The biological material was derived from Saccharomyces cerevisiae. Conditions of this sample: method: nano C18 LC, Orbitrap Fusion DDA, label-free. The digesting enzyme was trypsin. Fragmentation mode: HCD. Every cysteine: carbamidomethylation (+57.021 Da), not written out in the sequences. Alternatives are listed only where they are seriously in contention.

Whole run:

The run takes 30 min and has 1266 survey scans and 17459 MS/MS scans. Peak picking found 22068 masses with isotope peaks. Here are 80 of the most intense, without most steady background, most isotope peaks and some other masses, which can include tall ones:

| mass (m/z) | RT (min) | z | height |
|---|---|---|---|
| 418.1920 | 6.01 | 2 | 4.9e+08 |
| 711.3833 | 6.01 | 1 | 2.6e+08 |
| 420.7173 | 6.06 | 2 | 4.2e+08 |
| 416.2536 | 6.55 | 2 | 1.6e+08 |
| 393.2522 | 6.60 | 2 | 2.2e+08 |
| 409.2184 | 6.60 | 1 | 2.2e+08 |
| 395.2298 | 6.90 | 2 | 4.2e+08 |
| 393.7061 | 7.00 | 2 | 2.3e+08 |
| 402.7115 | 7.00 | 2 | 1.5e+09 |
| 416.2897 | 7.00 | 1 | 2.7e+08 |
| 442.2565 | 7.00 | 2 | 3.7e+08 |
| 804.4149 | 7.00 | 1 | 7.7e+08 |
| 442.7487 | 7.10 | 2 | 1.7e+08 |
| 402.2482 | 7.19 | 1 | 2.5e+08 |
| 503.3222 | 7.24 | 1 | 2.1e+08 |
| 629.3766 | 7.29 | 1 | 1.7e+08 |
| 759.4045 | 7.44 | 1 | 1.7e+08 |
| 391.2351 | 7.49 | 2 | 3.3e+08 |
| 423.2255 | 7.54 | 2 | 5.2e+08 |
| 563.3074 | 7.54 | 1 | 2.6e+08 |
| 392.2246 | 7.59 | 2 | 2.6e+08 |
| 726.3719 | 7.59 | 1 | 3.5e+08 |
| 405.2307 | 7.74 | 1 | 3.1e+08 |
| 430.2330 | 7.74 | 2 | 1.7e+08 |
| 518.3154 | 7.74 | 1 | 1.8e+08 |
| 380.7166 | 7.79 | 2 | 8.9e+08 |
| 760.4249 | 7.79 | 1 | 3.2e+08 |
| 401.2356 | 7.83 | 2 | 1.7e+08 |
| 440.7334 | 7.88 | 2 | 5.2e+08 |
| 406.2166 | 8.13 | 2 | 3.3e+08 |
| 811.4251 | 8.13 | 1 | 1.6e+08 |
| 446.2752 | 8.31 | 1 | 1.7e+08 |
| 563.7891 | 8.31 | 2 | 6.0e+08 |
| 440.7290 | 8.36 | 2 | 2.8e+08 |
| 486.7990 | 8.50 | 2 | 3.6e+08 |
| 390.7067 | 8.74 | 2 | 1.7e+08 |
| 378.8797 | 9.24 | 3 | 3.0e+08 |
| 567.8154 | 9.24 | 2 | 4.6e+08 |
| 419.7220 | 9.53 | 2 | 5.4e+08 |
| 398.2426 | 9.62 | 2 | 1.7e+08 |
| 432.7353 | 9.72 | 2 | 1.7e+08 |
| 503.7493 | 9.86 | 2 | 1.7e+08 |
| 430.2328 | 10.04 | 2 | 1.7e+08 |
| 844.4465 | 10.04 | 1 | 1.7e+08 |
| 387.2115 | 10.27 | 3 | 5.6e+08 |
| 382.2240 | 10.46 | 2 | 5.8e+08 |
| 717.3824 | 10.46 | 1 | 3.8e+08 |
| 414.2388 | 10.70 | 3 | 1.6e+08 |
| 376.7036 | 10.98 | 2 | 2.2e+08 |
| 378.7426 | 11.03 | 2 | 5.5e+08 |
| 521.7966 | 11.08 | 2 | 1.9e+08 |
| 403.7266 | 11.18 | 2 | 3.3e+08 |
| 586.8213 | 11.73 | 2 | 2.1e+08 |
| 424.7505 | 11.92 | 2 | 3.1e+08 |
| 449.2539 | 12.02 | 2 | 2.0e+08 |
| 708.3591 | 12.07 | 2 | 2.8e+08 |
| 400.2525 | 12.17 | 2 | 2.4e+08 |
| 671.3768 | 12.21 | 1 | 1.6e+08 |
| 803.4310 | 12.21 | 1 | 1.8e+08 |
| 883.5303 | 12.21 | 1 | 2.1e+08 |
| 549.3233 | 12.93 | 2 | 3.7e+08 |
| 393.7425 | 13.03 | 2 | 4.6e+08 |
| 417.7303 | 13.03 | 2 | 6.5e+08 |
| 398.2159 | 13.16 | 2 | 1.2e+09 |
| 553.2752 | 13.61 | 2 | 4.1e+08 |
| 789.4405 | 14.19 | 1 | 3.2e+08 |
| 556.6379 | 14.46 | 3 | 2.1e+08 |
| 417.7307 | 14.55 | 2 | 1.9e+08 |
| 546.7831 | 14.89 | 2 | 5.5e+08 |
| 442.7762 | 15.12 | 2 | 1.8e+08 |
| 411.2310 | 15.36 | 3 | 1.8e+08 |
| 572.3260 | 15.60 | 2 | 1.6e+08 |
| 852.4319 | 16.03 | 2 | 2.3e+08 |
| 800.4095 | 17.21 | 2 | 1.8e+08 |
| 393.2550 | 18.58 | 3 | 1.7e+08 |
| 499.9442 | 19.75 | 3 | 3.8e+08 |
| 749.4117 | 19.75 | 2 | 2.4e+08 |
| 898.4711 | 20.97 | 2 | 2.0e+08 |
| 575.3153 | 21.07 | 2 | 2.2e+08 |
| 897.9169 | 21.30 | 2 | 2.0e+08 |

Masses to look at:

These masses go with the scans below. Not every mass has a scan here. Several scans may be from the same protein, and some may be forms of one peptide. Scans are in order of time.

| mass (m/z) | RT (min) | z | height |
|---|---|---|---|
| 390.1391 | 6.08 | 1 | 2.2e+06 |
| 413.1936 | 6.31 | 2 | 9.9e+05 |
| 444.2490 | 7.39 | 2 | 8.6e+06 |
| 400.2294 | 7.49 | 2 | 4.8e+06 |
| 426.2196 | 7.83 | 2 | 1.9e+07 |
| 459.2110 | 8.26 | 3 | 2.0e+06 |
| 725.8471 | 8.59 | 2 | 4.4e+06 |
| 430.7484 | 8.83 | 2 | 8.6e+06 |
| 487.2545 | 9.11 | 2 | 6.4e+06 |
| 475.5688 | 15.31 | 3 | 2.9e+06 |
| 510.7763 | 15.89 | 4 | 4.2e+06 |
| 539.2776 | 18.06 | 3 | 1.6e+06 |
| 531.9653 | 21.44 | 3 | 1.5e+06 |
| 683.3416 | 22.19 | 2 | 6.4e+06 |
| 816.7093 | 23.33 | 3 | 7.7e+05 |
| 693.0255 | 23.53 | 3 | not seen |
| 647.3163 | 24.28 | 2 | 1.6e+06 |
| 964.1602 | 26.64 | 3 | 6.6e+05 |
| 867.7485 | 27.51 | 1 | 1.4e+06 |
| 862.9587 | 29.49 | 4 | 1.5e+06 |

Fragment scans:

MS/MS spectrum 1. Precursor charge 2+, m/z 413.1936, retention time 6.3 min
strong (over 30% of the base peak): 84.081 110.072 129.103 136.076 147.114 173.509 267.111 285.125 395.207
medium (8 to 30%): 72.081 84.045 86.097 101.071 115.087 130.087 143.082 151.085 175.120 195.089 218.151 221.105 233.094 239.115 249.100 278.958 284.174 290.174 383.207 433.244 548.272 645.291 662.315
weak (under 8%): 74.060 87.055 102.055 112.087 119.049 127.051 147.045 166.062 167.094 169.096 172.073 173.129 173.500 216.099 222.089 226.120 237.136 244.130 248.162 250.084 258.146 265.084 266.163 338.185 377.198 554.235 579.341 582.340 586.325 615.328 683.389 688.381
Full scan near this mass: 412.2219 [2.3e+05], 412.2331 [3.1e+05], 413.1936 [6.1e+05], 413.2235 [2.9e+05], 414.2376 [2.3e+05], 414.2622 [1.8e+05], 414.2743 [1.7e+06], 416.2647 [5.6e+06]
Best match: YNDANTK (99%)
Source protein: Vacuolar transporter chaperone complex subunit 1 (VTC1, P40046)
Peak labels: {"imm(Y)": 136.076, "imm(K-NH3)": 84.081, "y1-H2O": 129.103, "y1": 147.114, "y1-NH3": 130.087, "y6": 662.315, "y5": 548.272, "y6-NH3": 645.291, "y4": 433.244, "y2": 248.162, "imm(T)": 74.060, "imm(N)": 87.055}

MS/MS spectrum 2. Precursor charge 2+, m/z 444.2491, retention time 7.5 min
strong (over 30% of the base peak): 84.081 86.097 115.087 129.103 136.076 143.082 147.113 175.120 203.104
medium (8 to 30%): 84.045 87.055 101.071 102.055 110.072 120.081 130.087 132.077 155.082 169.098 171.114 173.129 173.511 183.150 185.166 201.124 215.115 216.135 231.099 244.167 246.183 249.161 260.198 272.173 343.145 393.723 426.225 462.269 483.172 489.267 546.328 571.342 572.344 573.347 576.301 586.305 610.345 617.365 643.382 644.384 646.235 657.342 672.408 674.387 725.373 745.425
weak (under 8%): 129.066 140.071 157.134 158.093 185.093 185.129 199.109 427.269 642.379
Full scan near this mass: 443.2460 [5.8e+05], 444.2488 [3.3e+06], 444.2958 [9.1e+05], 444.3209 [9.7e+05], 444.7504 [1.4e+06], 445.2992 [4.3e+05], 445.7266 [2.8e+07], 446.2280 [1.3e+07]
Best match: TPISPGTSK (99%)
Source protein: Syntaxin VAM3 (VAM3, Q12241)
Peak labels: {"y1-H2O": 129.103, "imm(L/I)": 86.097, "imm(K-NH3)": 84.081, "y1": 147.113, "y1-NH3": 130.087, "y6": 576.301, "a2": 171.114, "y5": 489.267, "y8²⁺": 393.723, "y2-H2O": 216.135, "b2": 199.109}

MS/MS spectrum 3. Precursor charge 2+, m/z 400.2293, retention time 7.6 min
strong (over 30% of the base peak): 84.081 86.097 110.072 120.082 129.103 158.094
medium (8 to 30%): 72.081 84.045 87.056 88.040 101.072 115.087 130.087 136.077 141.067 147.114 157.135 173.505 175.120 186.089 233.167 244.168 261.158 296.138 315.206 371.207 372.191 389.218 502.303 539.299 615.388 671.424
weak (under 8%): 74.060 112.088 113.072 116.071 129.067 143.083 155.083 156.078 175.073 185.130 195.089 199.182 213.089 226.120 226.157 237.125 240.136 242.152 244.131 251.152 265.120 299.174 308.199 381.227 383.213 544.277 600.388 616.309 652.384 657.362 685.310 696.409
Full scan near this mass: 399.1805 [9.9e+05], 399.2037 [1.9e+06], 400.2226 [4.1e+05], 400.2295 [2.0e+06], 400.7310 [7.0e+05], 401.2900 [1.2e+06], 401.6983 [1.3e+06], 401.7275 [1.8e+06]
Best match: FLTGHPK (99%)
Source protein: Fatty acid synthase subunit alpha (FAS2, P19097)
Peak labels: {"imm(L/I)": 86.097, "imm(F)": 120.082, "imm(K-NH3)": 84.081, "y1-H2O": 129.103, "imm(H)": 110.072, "y1": 147.114, "y2": 244.168, "TGH internal": 296.138, "a2": 233.167, "y5": 539.299, "y1-NH3": 130.087, "imm(T)": 74.060, "y3": 381.227, "y2-H2O": 226.157, "y6": 652.384}

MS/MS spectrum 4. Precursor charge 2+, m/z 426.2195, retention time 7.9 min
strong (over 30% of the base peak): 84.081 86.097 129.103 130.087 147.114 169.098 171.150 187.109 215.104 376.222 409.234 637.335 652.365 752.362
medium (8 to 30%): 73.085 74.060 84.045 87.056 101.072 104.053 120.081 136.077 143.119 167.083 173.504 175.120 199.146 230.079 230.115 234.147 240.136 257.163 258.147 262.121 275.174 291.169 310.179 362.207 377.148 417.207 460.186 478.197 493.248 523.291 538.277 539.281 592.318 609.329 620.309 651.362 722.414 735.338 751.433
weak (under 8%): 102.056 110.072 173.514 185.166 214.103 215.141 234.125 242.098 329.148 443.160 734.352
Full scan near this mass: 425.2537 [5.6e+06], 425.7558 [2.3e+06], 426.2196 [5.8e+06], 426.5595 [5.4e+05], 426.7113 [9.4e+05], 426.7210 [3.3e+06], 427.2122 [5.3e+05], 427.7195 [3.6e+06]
Best match: VDNFTQK (99%)
Source protein: Nascent polypeptide-associated complex subunit alpha (EGD2, P38879)
Peak labels: {"imm(K-NH3)": 84.081, "y1-H2O": 129.103, "y6": 752.362, "y1": 147.114, "y3": 376.222, "y5": 637.335, "a2": 187.109, "y1-NH3": 130.087, "b2": 215.104, "y2-NH3": 258.147, "y2": 275.174, "imm(F)": 120.081, "y4": 523.291, "imm(Q-NH3)": 84.045, "y2-H2O": 257.163, "imm(N)": 87.056, "DNF internal": 377.148, "y6-NH3": 735.338, "imm(T)": 74.060, "imm(Q)": 101.072, "y5-NH3": 620.309, "DNFT internal": 478.197, "b3": 329.148, "y6-H2O": 734.352}

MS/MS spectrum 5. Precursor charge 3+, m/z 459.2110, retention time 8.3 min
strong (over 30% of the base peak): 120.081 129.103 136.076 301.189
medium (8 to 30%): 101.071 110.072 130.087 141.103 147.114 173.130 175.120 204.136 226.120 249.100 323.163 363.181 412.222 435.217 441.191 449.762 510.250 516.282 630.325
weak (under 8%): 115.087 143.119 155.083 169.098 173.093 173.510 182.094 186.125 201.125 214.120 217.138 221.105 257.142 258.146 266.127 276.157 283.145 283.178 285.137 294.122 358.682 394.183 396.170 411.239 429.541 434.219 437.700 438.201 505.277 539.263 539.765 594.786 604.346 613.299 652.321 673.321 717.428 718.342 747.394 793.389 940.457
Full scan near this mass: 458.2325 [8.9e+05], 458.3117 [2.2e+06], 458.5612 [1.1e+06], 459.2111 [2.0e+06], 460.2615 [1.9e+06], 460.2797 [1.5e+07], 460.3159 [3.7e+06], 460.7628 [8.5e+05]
Best match: KNCWNYDFTK (90%)
Source protein: Probable alpha-1,3-mannosyltransferase MNT4 (MNT4, P53745)
Peak labels: {"imm(Y)": 136.076, "y1-H2O": 129.103, "imm(F)": 120.081, "y1": 147.114, "y1-NH3": 130.087, "y4": 510.250, "b2-NH3": 226.120, "y6²⁺": 394.183, "y5": 673.321}
Further peaks fit a co-eluting peptide: APQHFYNSQPGK/3 at m/z 458.56, with b2 169.098, y2 204.136, y3 301.189, y5 516.282, y6 630.325, y7 793.389, y8 940.457

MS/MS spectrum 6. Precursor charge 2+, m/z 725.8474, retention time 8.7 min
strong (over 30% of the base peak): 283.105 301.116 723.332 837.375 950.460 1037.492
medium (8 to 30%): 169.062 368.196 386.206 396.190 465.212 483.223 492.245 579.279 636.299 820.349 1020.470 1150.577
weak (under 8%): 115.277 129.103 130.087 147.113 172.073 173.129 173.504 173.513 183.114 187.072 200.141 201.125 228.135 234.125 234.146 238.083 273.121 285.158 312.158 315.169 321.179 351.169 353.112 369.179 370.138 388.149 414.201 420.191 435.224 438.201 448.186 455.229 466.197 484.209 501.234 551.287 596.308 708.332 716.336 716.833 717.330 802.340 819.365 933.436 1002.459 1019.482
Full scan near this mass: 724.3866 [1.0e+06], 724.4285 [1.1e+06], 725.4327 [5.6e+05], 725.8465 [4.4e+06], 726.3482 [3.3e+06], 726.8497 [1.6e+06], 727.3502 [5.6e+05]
Best match: EGNISINSGSGNSSK (99%)
Source protein: Ras-related protein SEC4 (SEC4, P07560)
Peak labels: {"y11": 1037.492, "y9": 837.375, "b3": 301.116, "b3-H2O": 283.105, "y10": 950.460, "y8": 723.332, "y7": 636.299, "a4": 386.206, "b5-H2O": 483.223, "y9-NH3": 820.349, "y11-NH3": 1020.470, "y5": 492.245, "b4-H2O": 396.190, "y12": 1150.577, "b2-H2O": 169.062, "y6": 579.279, "b4": 414.201, "y1-H2O": 129.103, "y11-H2O": 1019.482, "y3": 321.179, "NI-CO internal": 200.141, "b5": 501.234, "y10-NH3": 933.436, "b6-H2O": 596.308, "IS-H2O internal": 183.114, "y9-H2O": 819.365, "y2": 234.146, "NI internal": 228.135, "b5-NH3": 484.209, "b2": 187.072, "IS internal": 201.125, "y1": 147.113, "GN internal": 172.073, "parent-NH3²⁺": 717.330, "y4": 435.224, "IS-CO internal": 173.129, "NIS internal": 315.169, "GNI internal": 285.158, "y1-NH3": 130.087, "a3": 273.121}

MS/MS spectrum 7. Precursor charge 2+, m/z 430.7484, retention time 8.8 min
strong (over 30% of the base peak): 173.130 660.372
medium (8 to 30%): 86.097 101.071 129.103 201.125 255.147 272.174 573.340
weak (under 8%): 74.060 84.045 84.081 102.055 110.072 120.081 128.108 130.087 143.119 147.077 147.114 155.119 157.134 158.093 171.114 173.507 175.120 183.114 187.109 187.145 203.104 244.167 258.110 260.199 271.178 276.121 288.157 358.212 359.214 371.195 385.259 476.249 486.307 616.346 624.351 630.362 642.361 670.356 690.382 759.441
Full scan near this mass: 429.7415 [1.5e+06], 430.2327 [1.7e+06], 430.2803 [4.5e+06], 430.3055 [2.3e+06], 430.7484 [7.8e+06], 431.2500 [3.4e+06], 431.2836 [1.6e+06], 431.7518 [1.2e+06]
Best match: TVSSTIPR (99%)
Source protein: Fatty acid synthase subunit alpha (FAS2, P19097)
Peak labels: {"a2": 173.130, "y6": 660.372, "b2": 201.125, "imm(L/I)": 86.097, "y2-NH3": 255.147, "y5": 573.340, "y2": 272.174, "y1": 175.120, "y4": 486.307, "a1": 74.060, "SST-H2O internal": 258.110, "y6-H2O": 642.361, "y3": 385.259, "b2-H2O": 183.114, "VS internal": 187.109, "SST internal": 276.121, "y1-NH3": 158.093, "y7": 759.441, "b3": 288.157}

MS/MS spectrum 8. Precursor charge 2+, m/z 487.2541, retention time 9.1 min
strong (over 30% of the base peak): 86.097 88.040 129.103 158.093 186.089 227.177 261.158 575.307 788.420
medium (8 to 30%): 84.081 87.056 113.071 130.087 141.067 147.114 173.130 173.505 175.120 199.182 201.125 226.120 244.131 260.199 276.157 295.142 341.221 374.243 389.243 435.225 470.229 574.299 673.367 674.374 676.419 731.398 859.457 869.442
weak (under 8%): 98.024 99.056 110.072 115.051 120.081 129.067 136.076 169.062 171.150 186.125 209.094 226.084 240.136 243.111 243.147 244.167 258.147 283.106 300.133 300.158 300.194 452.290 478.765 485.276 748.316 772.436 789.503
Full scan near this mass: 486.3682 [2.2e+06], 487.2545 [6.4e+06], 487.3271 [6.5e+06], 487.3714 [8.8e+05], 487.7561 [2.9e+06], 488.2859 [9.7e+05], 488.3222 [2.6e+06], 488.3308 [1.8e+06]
Best match: NAGGVGELEK (99%)
Source protein: V-type proton ATPase subunit G (VMA10, P48836)
Peak labels: {"a2": 158.093, "y8": 788.420, "b2": 186.089, "y5": 575.307, "imm(L/I)": 86.097, "y1-H2O": 129.103, "y1": 147.114, "a1": 87.056, "y7": 731.398, "y6": 674.374, "y3": 389.243, "imm(K-NH3)": 84.081, "y1-NH3": 130.087, "y9": 859.457, "y2": 276.157, "b4": 300.133, "y2-H2O": 258.147, "b2-NH3": 169.062, "GG internal": 115.051, "b3": 243.111, "GEL internal": 300.158, "b3-NH3": 226.084, "AG internal": 129.067, "b4-NH3": 283.106}

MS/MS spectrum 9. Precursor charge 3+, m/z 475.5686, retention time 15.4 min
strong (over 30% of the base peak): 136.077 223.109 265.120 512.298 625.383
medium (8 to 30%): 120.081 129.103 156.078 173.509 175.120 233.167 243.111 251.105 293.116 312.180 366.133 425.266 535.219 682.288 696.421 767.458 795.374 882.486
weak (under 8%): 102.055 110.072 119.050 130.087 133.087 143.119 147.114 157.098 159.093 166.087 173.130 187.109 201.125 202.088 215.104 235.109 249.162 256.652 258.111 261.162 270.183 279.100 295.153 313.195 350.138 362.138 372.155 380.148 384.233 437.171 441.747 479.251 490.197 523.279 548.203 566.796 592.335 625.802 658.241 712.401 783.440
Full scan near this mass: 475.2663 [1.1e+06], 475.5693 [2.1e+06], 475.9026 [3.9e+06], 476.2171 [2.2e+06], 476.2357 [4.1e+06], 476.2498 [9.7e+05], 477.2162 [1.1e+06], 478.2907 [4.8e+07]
Best match: YESYDAALSLHR (99%)
Source protein: Fatty acid synthase subunit alpha (FAS2, P19097)
Peak labels: {"imm(Y)": 136.077, "y4": 512.298, "a2": 265.120, "y5": 625.383, "SY-CO internal": 223.109, "y8": 882.486, "y6": 696.421, "y7": 767.458, "SYD internal": 366.133, "y1": 175.120, "b2": 293.116, "y2": 312.180, "y3": 425.266, "SY internal": 251.105, "imm(H)": 110.072, "YD internal": 279.100, "SYDA internal": 437.171, "b3": 380.148, "LS-CO internal": 173.130, "y10²⁺": 566.796, "DAA internal": 258.111, "YDA internal": 350.138, "y5²⁺": 313.195, "imm(E)": 102.055, "b3-H2O": 362.138, "LS internal": 201.125, "y9²⁺": 523.279, "b5": 658.241, "y7²⁺": 384.233, "y2-NH3": 295.153, "y4²⁺": 256.652, "y8²⁺": 441.747}

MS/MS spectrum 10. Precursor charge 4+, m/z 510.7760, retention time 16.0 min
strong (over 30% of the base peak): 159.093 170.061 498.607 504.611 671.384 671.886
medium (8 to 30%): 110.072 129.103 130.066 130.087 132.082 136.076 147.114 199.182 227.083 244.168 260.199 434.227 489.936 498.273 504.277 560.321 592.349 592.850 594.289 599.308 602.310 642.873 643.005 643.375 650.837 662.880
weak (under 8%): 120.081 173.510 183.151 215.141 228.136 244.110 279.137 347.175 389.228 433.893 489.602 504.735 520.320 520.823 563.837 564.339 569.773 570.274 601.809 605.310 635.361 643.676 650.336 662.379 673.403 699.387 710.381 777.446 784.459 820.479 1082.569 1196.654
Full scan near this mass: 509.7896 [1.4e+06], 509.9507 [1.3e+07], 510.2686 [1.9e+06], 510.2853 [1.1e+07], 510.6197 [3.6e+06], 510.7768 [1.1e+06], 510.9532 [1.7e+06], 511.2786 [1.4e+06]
Best match: LLEQHYAEHVGKPFFPK (90%)
Source protein: Nucleoside diphosphate kinase (YNK1, P36010)
Peak labels: {"y1": 147.114, "y1-H2O": 129.103, "imm(Y)": 136.076, "a2": 199.182, "y16³⁺": 643.005, "y1-NH3": 130.087, "imm(H)": 110.072, "y2": 244.168, "imm(F)": 120.081, "y7": 820.479, "y15³⁺": 605.310, "b10-H2O²⁺": 601.809, "y5": 635.361, "y12²⁺": 710.381}

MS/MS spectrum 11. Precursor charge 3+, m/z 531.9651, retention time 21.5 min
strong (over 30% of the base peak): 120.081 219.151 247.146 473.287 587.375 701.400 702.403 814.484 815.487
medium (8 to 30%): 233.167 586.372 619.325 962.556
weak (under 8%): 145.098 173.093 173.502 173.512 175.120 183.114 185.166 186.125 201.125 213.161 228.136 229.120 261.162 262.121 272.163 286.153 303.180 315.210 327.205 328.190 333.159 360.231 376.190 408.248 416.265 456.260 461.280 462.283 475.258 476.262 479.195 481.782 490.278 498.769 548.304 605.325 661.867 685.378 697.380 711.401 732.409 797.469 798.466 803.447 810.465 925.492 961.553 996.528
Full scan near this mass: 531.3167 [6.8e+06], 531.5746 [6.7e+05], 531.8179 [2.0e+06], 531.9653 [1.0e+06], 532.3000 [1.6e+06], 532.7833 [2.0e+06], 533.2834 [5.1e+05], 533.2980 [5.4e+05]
Best match: TAVLNVADISHALNR (99%)
Source protein: Eukaryotic translation initiation factor 5 (TIF5, P38431)
Peak labels: {"y13-H2O²⁺": 702.403, "y4": 473.287, "y1": 175.120, "b2": 173.093, "a2": 145.098, "y12²⁺": 661.867, "y11²⁺": 605.325, "y9": 996.528, "y9²⁺": 498.769, "y6": 697.380, "b3": 272.163, "y8": 925.492, "y13²⁺": 711.401, "y10²⁺": 548.304, "y7": 810.465, "y4-NH3": 456.260}

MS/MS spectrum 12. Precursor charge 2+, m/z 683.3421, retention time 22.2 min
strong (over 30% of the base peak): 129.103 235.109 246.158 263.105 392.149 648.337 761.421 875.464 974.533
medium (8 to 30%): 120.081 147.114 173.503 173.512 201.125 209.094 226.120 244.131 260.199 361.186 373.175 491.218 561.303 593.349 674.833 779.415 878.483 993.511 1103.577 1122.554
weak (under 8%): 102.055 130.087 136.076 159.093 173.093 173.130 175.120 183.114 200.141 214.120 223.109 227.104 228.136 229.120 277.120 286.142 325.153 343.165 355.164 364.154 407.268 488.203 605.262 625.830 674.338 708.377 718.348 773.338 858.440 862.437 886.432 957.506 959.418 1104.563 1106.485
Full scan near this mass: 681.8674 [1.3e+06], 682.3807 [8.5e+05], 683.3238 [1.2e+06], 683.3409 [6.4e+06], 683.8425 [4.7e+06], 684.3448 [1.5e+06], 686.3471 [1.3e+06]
Best match: DKEDVADWFIK (99%)
Source protein: Trans-aconitate 3-methyltransferase (TMT1, P32643)
Peak labels: {"y1-H2O": 129.103, "y9": 1122.554, "y8": 993.511, "imm(F)": 120.081, "b2-H2O": 226.120, "y6": 779.415, "y1": 147.114, "y4": 593.349, "b3": 373.175, "b2": 244.131, "y2": 260.199, "y7": 878.483, "parent-NH3²⁺": 674.833, "parent-H2O²⁺": 674.338, "y1-NH3": 130.087, "y10²⁺": 625.830, "y3": 407.268, "b4": 488.203, "b7": 773.338, "b9": 1106.485, "b3-H2O": 355.164, "imm(E)": 102.055, "b8": 959.418, "y5": 708.377, "DVA internal": 286.142, "imm(W)": 159.093, "b2-NH3": 227.104}

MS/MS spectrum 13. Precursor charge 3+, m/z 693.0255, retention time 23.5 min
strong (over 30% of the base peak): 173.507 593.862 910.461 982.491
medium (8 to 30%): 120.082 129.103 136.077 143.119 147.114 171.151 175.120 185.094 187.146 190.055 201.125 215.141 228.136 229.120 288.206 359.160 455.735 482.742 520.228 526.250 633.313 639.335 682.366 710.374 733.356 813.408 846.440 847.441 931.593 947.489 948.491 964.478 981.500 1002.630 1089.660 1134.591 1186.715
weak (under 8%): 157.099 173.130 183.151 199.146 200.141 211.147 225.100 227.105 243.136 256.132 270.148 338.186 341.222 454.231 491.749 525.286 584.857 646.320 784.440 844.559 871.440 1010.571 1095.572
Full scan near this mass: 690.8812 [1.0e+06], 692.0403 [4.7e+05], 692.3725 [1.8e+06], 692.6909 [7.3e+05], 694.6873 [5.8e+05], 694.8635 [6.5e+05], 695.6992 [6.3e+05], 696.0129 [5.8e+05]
Best match: no peptide assigned

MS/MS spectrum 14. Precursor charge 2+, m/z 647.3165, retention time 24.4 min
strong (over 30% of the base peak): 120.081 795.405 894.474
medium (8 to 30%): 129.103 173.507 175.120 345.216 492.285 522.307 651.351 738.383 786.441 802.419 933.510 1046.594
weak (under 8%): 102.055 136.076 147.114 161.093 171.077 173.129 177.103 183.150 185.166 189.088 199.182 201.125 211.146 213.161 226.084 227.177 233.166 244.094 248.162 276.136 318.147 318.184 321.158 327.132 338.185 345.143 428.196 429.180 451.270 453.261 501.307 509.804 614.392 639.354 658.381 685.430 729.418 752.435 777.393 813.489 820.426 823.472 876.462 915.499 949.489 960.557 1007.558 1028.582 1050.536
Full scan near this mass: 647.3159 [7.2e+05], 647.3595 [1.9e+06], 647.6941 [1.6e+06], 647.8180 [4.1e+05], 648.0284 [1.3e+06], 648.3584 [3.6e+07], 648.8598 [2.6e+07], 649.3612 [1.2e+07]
Best match: ENTFYFPFTK (99%)
Source protein: Mannan polymerase complexes subunit MNN9 (MNN9, P39107)
Peak labels: {"imm(F)": 120.081, "y1-H2O": 129.103, "y4": 492.285, "y6": 802.419, "y5": 639.354, "imm(Y)": 136.076, "y1": 147.114, "y2": 248.162, "b3-H2O": 327.132, "b2-H2O": 226.084, "b3": 345.143, "b2": 244.094, "a1": 102.055, "y7": 949.489, "y8": 1050.536}

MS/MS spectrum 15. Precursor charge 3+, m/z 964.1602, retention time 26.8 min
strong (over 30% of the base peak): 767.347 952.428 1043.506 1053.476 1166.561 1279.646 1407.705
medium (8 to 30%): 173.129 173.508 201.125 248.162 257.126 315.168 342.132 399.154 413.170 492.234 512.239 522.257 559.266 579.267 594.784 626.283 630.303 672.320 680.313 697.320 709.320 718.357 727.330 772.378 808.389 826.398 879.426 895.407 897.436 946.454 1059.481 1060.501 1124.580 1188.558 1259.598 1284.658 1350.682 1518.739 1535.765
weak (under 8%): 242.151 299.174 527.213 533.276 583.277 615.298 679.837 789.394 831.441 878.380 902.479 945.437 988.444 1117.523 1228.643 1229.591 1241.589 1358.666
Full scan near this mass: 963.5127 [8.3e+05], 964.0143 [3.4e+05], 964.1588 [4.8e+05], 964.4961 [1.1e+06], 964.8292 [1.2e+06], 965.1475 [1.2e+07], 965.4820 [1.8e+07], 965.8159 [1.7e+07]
Best match: EGVVTPINWQPADDVIIPPSVSNDEAK (60%); else none of these (40%)
Source protein: Peroxiredoxin PRX1, mitochondrial (PRX1, P34227), if the peptide is right
Peak labels: {"y10": 1043.506, "b13": 1407.705, "y10²⁺": 522.257, "y2-NH3": 201.125, "b10": 1124.580, "y9": 946.454}

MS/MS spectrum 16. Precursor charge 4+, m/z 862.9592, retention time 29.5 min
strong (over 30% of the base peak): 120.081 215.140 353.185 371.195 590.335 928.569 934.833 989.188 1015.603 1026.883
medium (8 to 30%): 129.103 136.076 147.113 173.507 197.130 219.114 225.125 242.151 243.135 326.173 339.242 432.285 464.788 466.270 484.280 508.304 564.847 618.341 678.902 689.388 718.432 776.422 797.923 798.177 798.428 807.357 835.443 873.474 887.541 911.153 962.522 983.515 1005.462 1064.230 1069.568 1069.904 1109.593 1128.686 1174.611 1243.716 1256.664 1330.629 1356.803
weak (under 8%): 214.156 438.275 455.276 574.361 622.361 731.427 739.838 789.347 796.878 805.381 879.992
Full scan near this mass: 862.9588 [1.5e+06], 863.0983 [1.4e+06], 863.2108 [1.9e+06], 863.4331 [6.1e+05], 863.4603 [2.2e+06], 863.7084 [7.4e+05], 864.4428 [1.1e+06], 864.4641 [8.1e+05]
Best match: ELQLYANLRPCNFASDSLLDLSPIKPQFAK (99%)
Source protein: 3-isopropylmalate dehydrogenase (LEU2, P04173)
Peak labels: {"b3-H2O": 353.185, "y26³⁺": 989.188, "y25³⁺": 934.833, "y8": 928.569, "imm(F)": 120.081, "b3": 371.195, "a2": 215.140, "y9": 1015.603, "y27³⁺": 1026.883, "y5": 590.335, "y28³⁺ isotope": 1069.904, "b2-H2O": 225.125, "b4-H2O": 466.270, "y11": 1243.716, "y8²⁺": 464.788, "y24³⁺": 911.153, "LQ internal": 242.151, "y1": 147.113, "y9²⁺": 508.304, "y21²⁺": 1174.611, "y12": 1356.803, "b2": 243.135, "FA internal": 219.114, "y28³⁺": 1069.568, "b4": 484.280, "y10": 1128.686, "y12²⁺": 678.902, "y1-H2O": 129.103, "y10²⁺": 564.847, "y22³⁺": 835.443, "imm(Y)": 136.076, "y6": 718.432, "PIK internal": 339.242, "y16²⁺": 879.992, "LQ-CO internal": 214.156, "y11²⁺": 622.361, "ANLR internal": 455.276}

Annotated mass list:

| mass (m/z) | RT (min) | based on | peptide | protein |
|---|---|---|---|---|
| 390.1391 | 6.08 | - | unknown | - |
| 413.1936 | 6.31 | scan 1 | YNDANTK | VTC1 |
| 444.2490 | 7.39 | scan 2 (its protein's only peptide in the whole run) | TPISPGTSK | VAM3 (rests on one peptide) |
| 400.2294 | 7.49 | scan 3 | FLTGHPK | FAS2 |
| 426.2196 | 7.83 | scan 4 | VDNFTQK | EGD2 |
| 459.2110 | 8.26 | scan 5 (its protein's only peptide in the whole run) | KNCWNYDFTK | MNT4 (rests on one peptide) |
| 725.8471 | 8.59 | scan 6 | EGNISINSGSGNSSK | SEC4 |
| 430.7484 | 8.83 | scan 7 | TVSSTIPR | FAS2 |
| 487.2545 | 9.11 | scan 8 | NAGGVGELEK | VMA10 |
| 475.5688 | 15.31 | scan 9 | YESYDAALSLHR | FAS2 |
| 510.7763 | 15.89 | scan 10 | LLEQHYAEHVGKPFFPK | YNK1 |
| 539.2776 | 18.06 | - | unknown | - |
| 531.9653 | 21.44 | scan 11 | TAVLNVADISHALNR | TIF5 |
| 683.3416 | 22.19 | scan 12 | DKEDVADWFIK | TMT1 |
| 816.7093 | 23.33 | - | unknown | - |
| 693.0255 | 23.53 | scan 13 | unknown | - |
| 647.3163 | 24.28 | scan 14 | ENTFYFPFTK | MNN9 |
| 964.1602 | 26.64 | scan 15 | EGVVTPINWQPADDVIIPPSVSNDEAK (uncertain) | PRX1, if the peptide is right |
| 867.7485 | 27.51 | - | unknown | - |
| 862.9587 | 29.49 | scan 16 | ELQLYANLRPCNFASDSLLDLSPIKPQFAK | LEU2 |

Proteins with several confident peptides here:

- Scans 3, 7 and 9: 3 peptides of Fatty acid synthase subunit alpha (FAS2, P19097). These scans cover residues 65-76, 625-632 and 1579-1585 of its 1887 residues.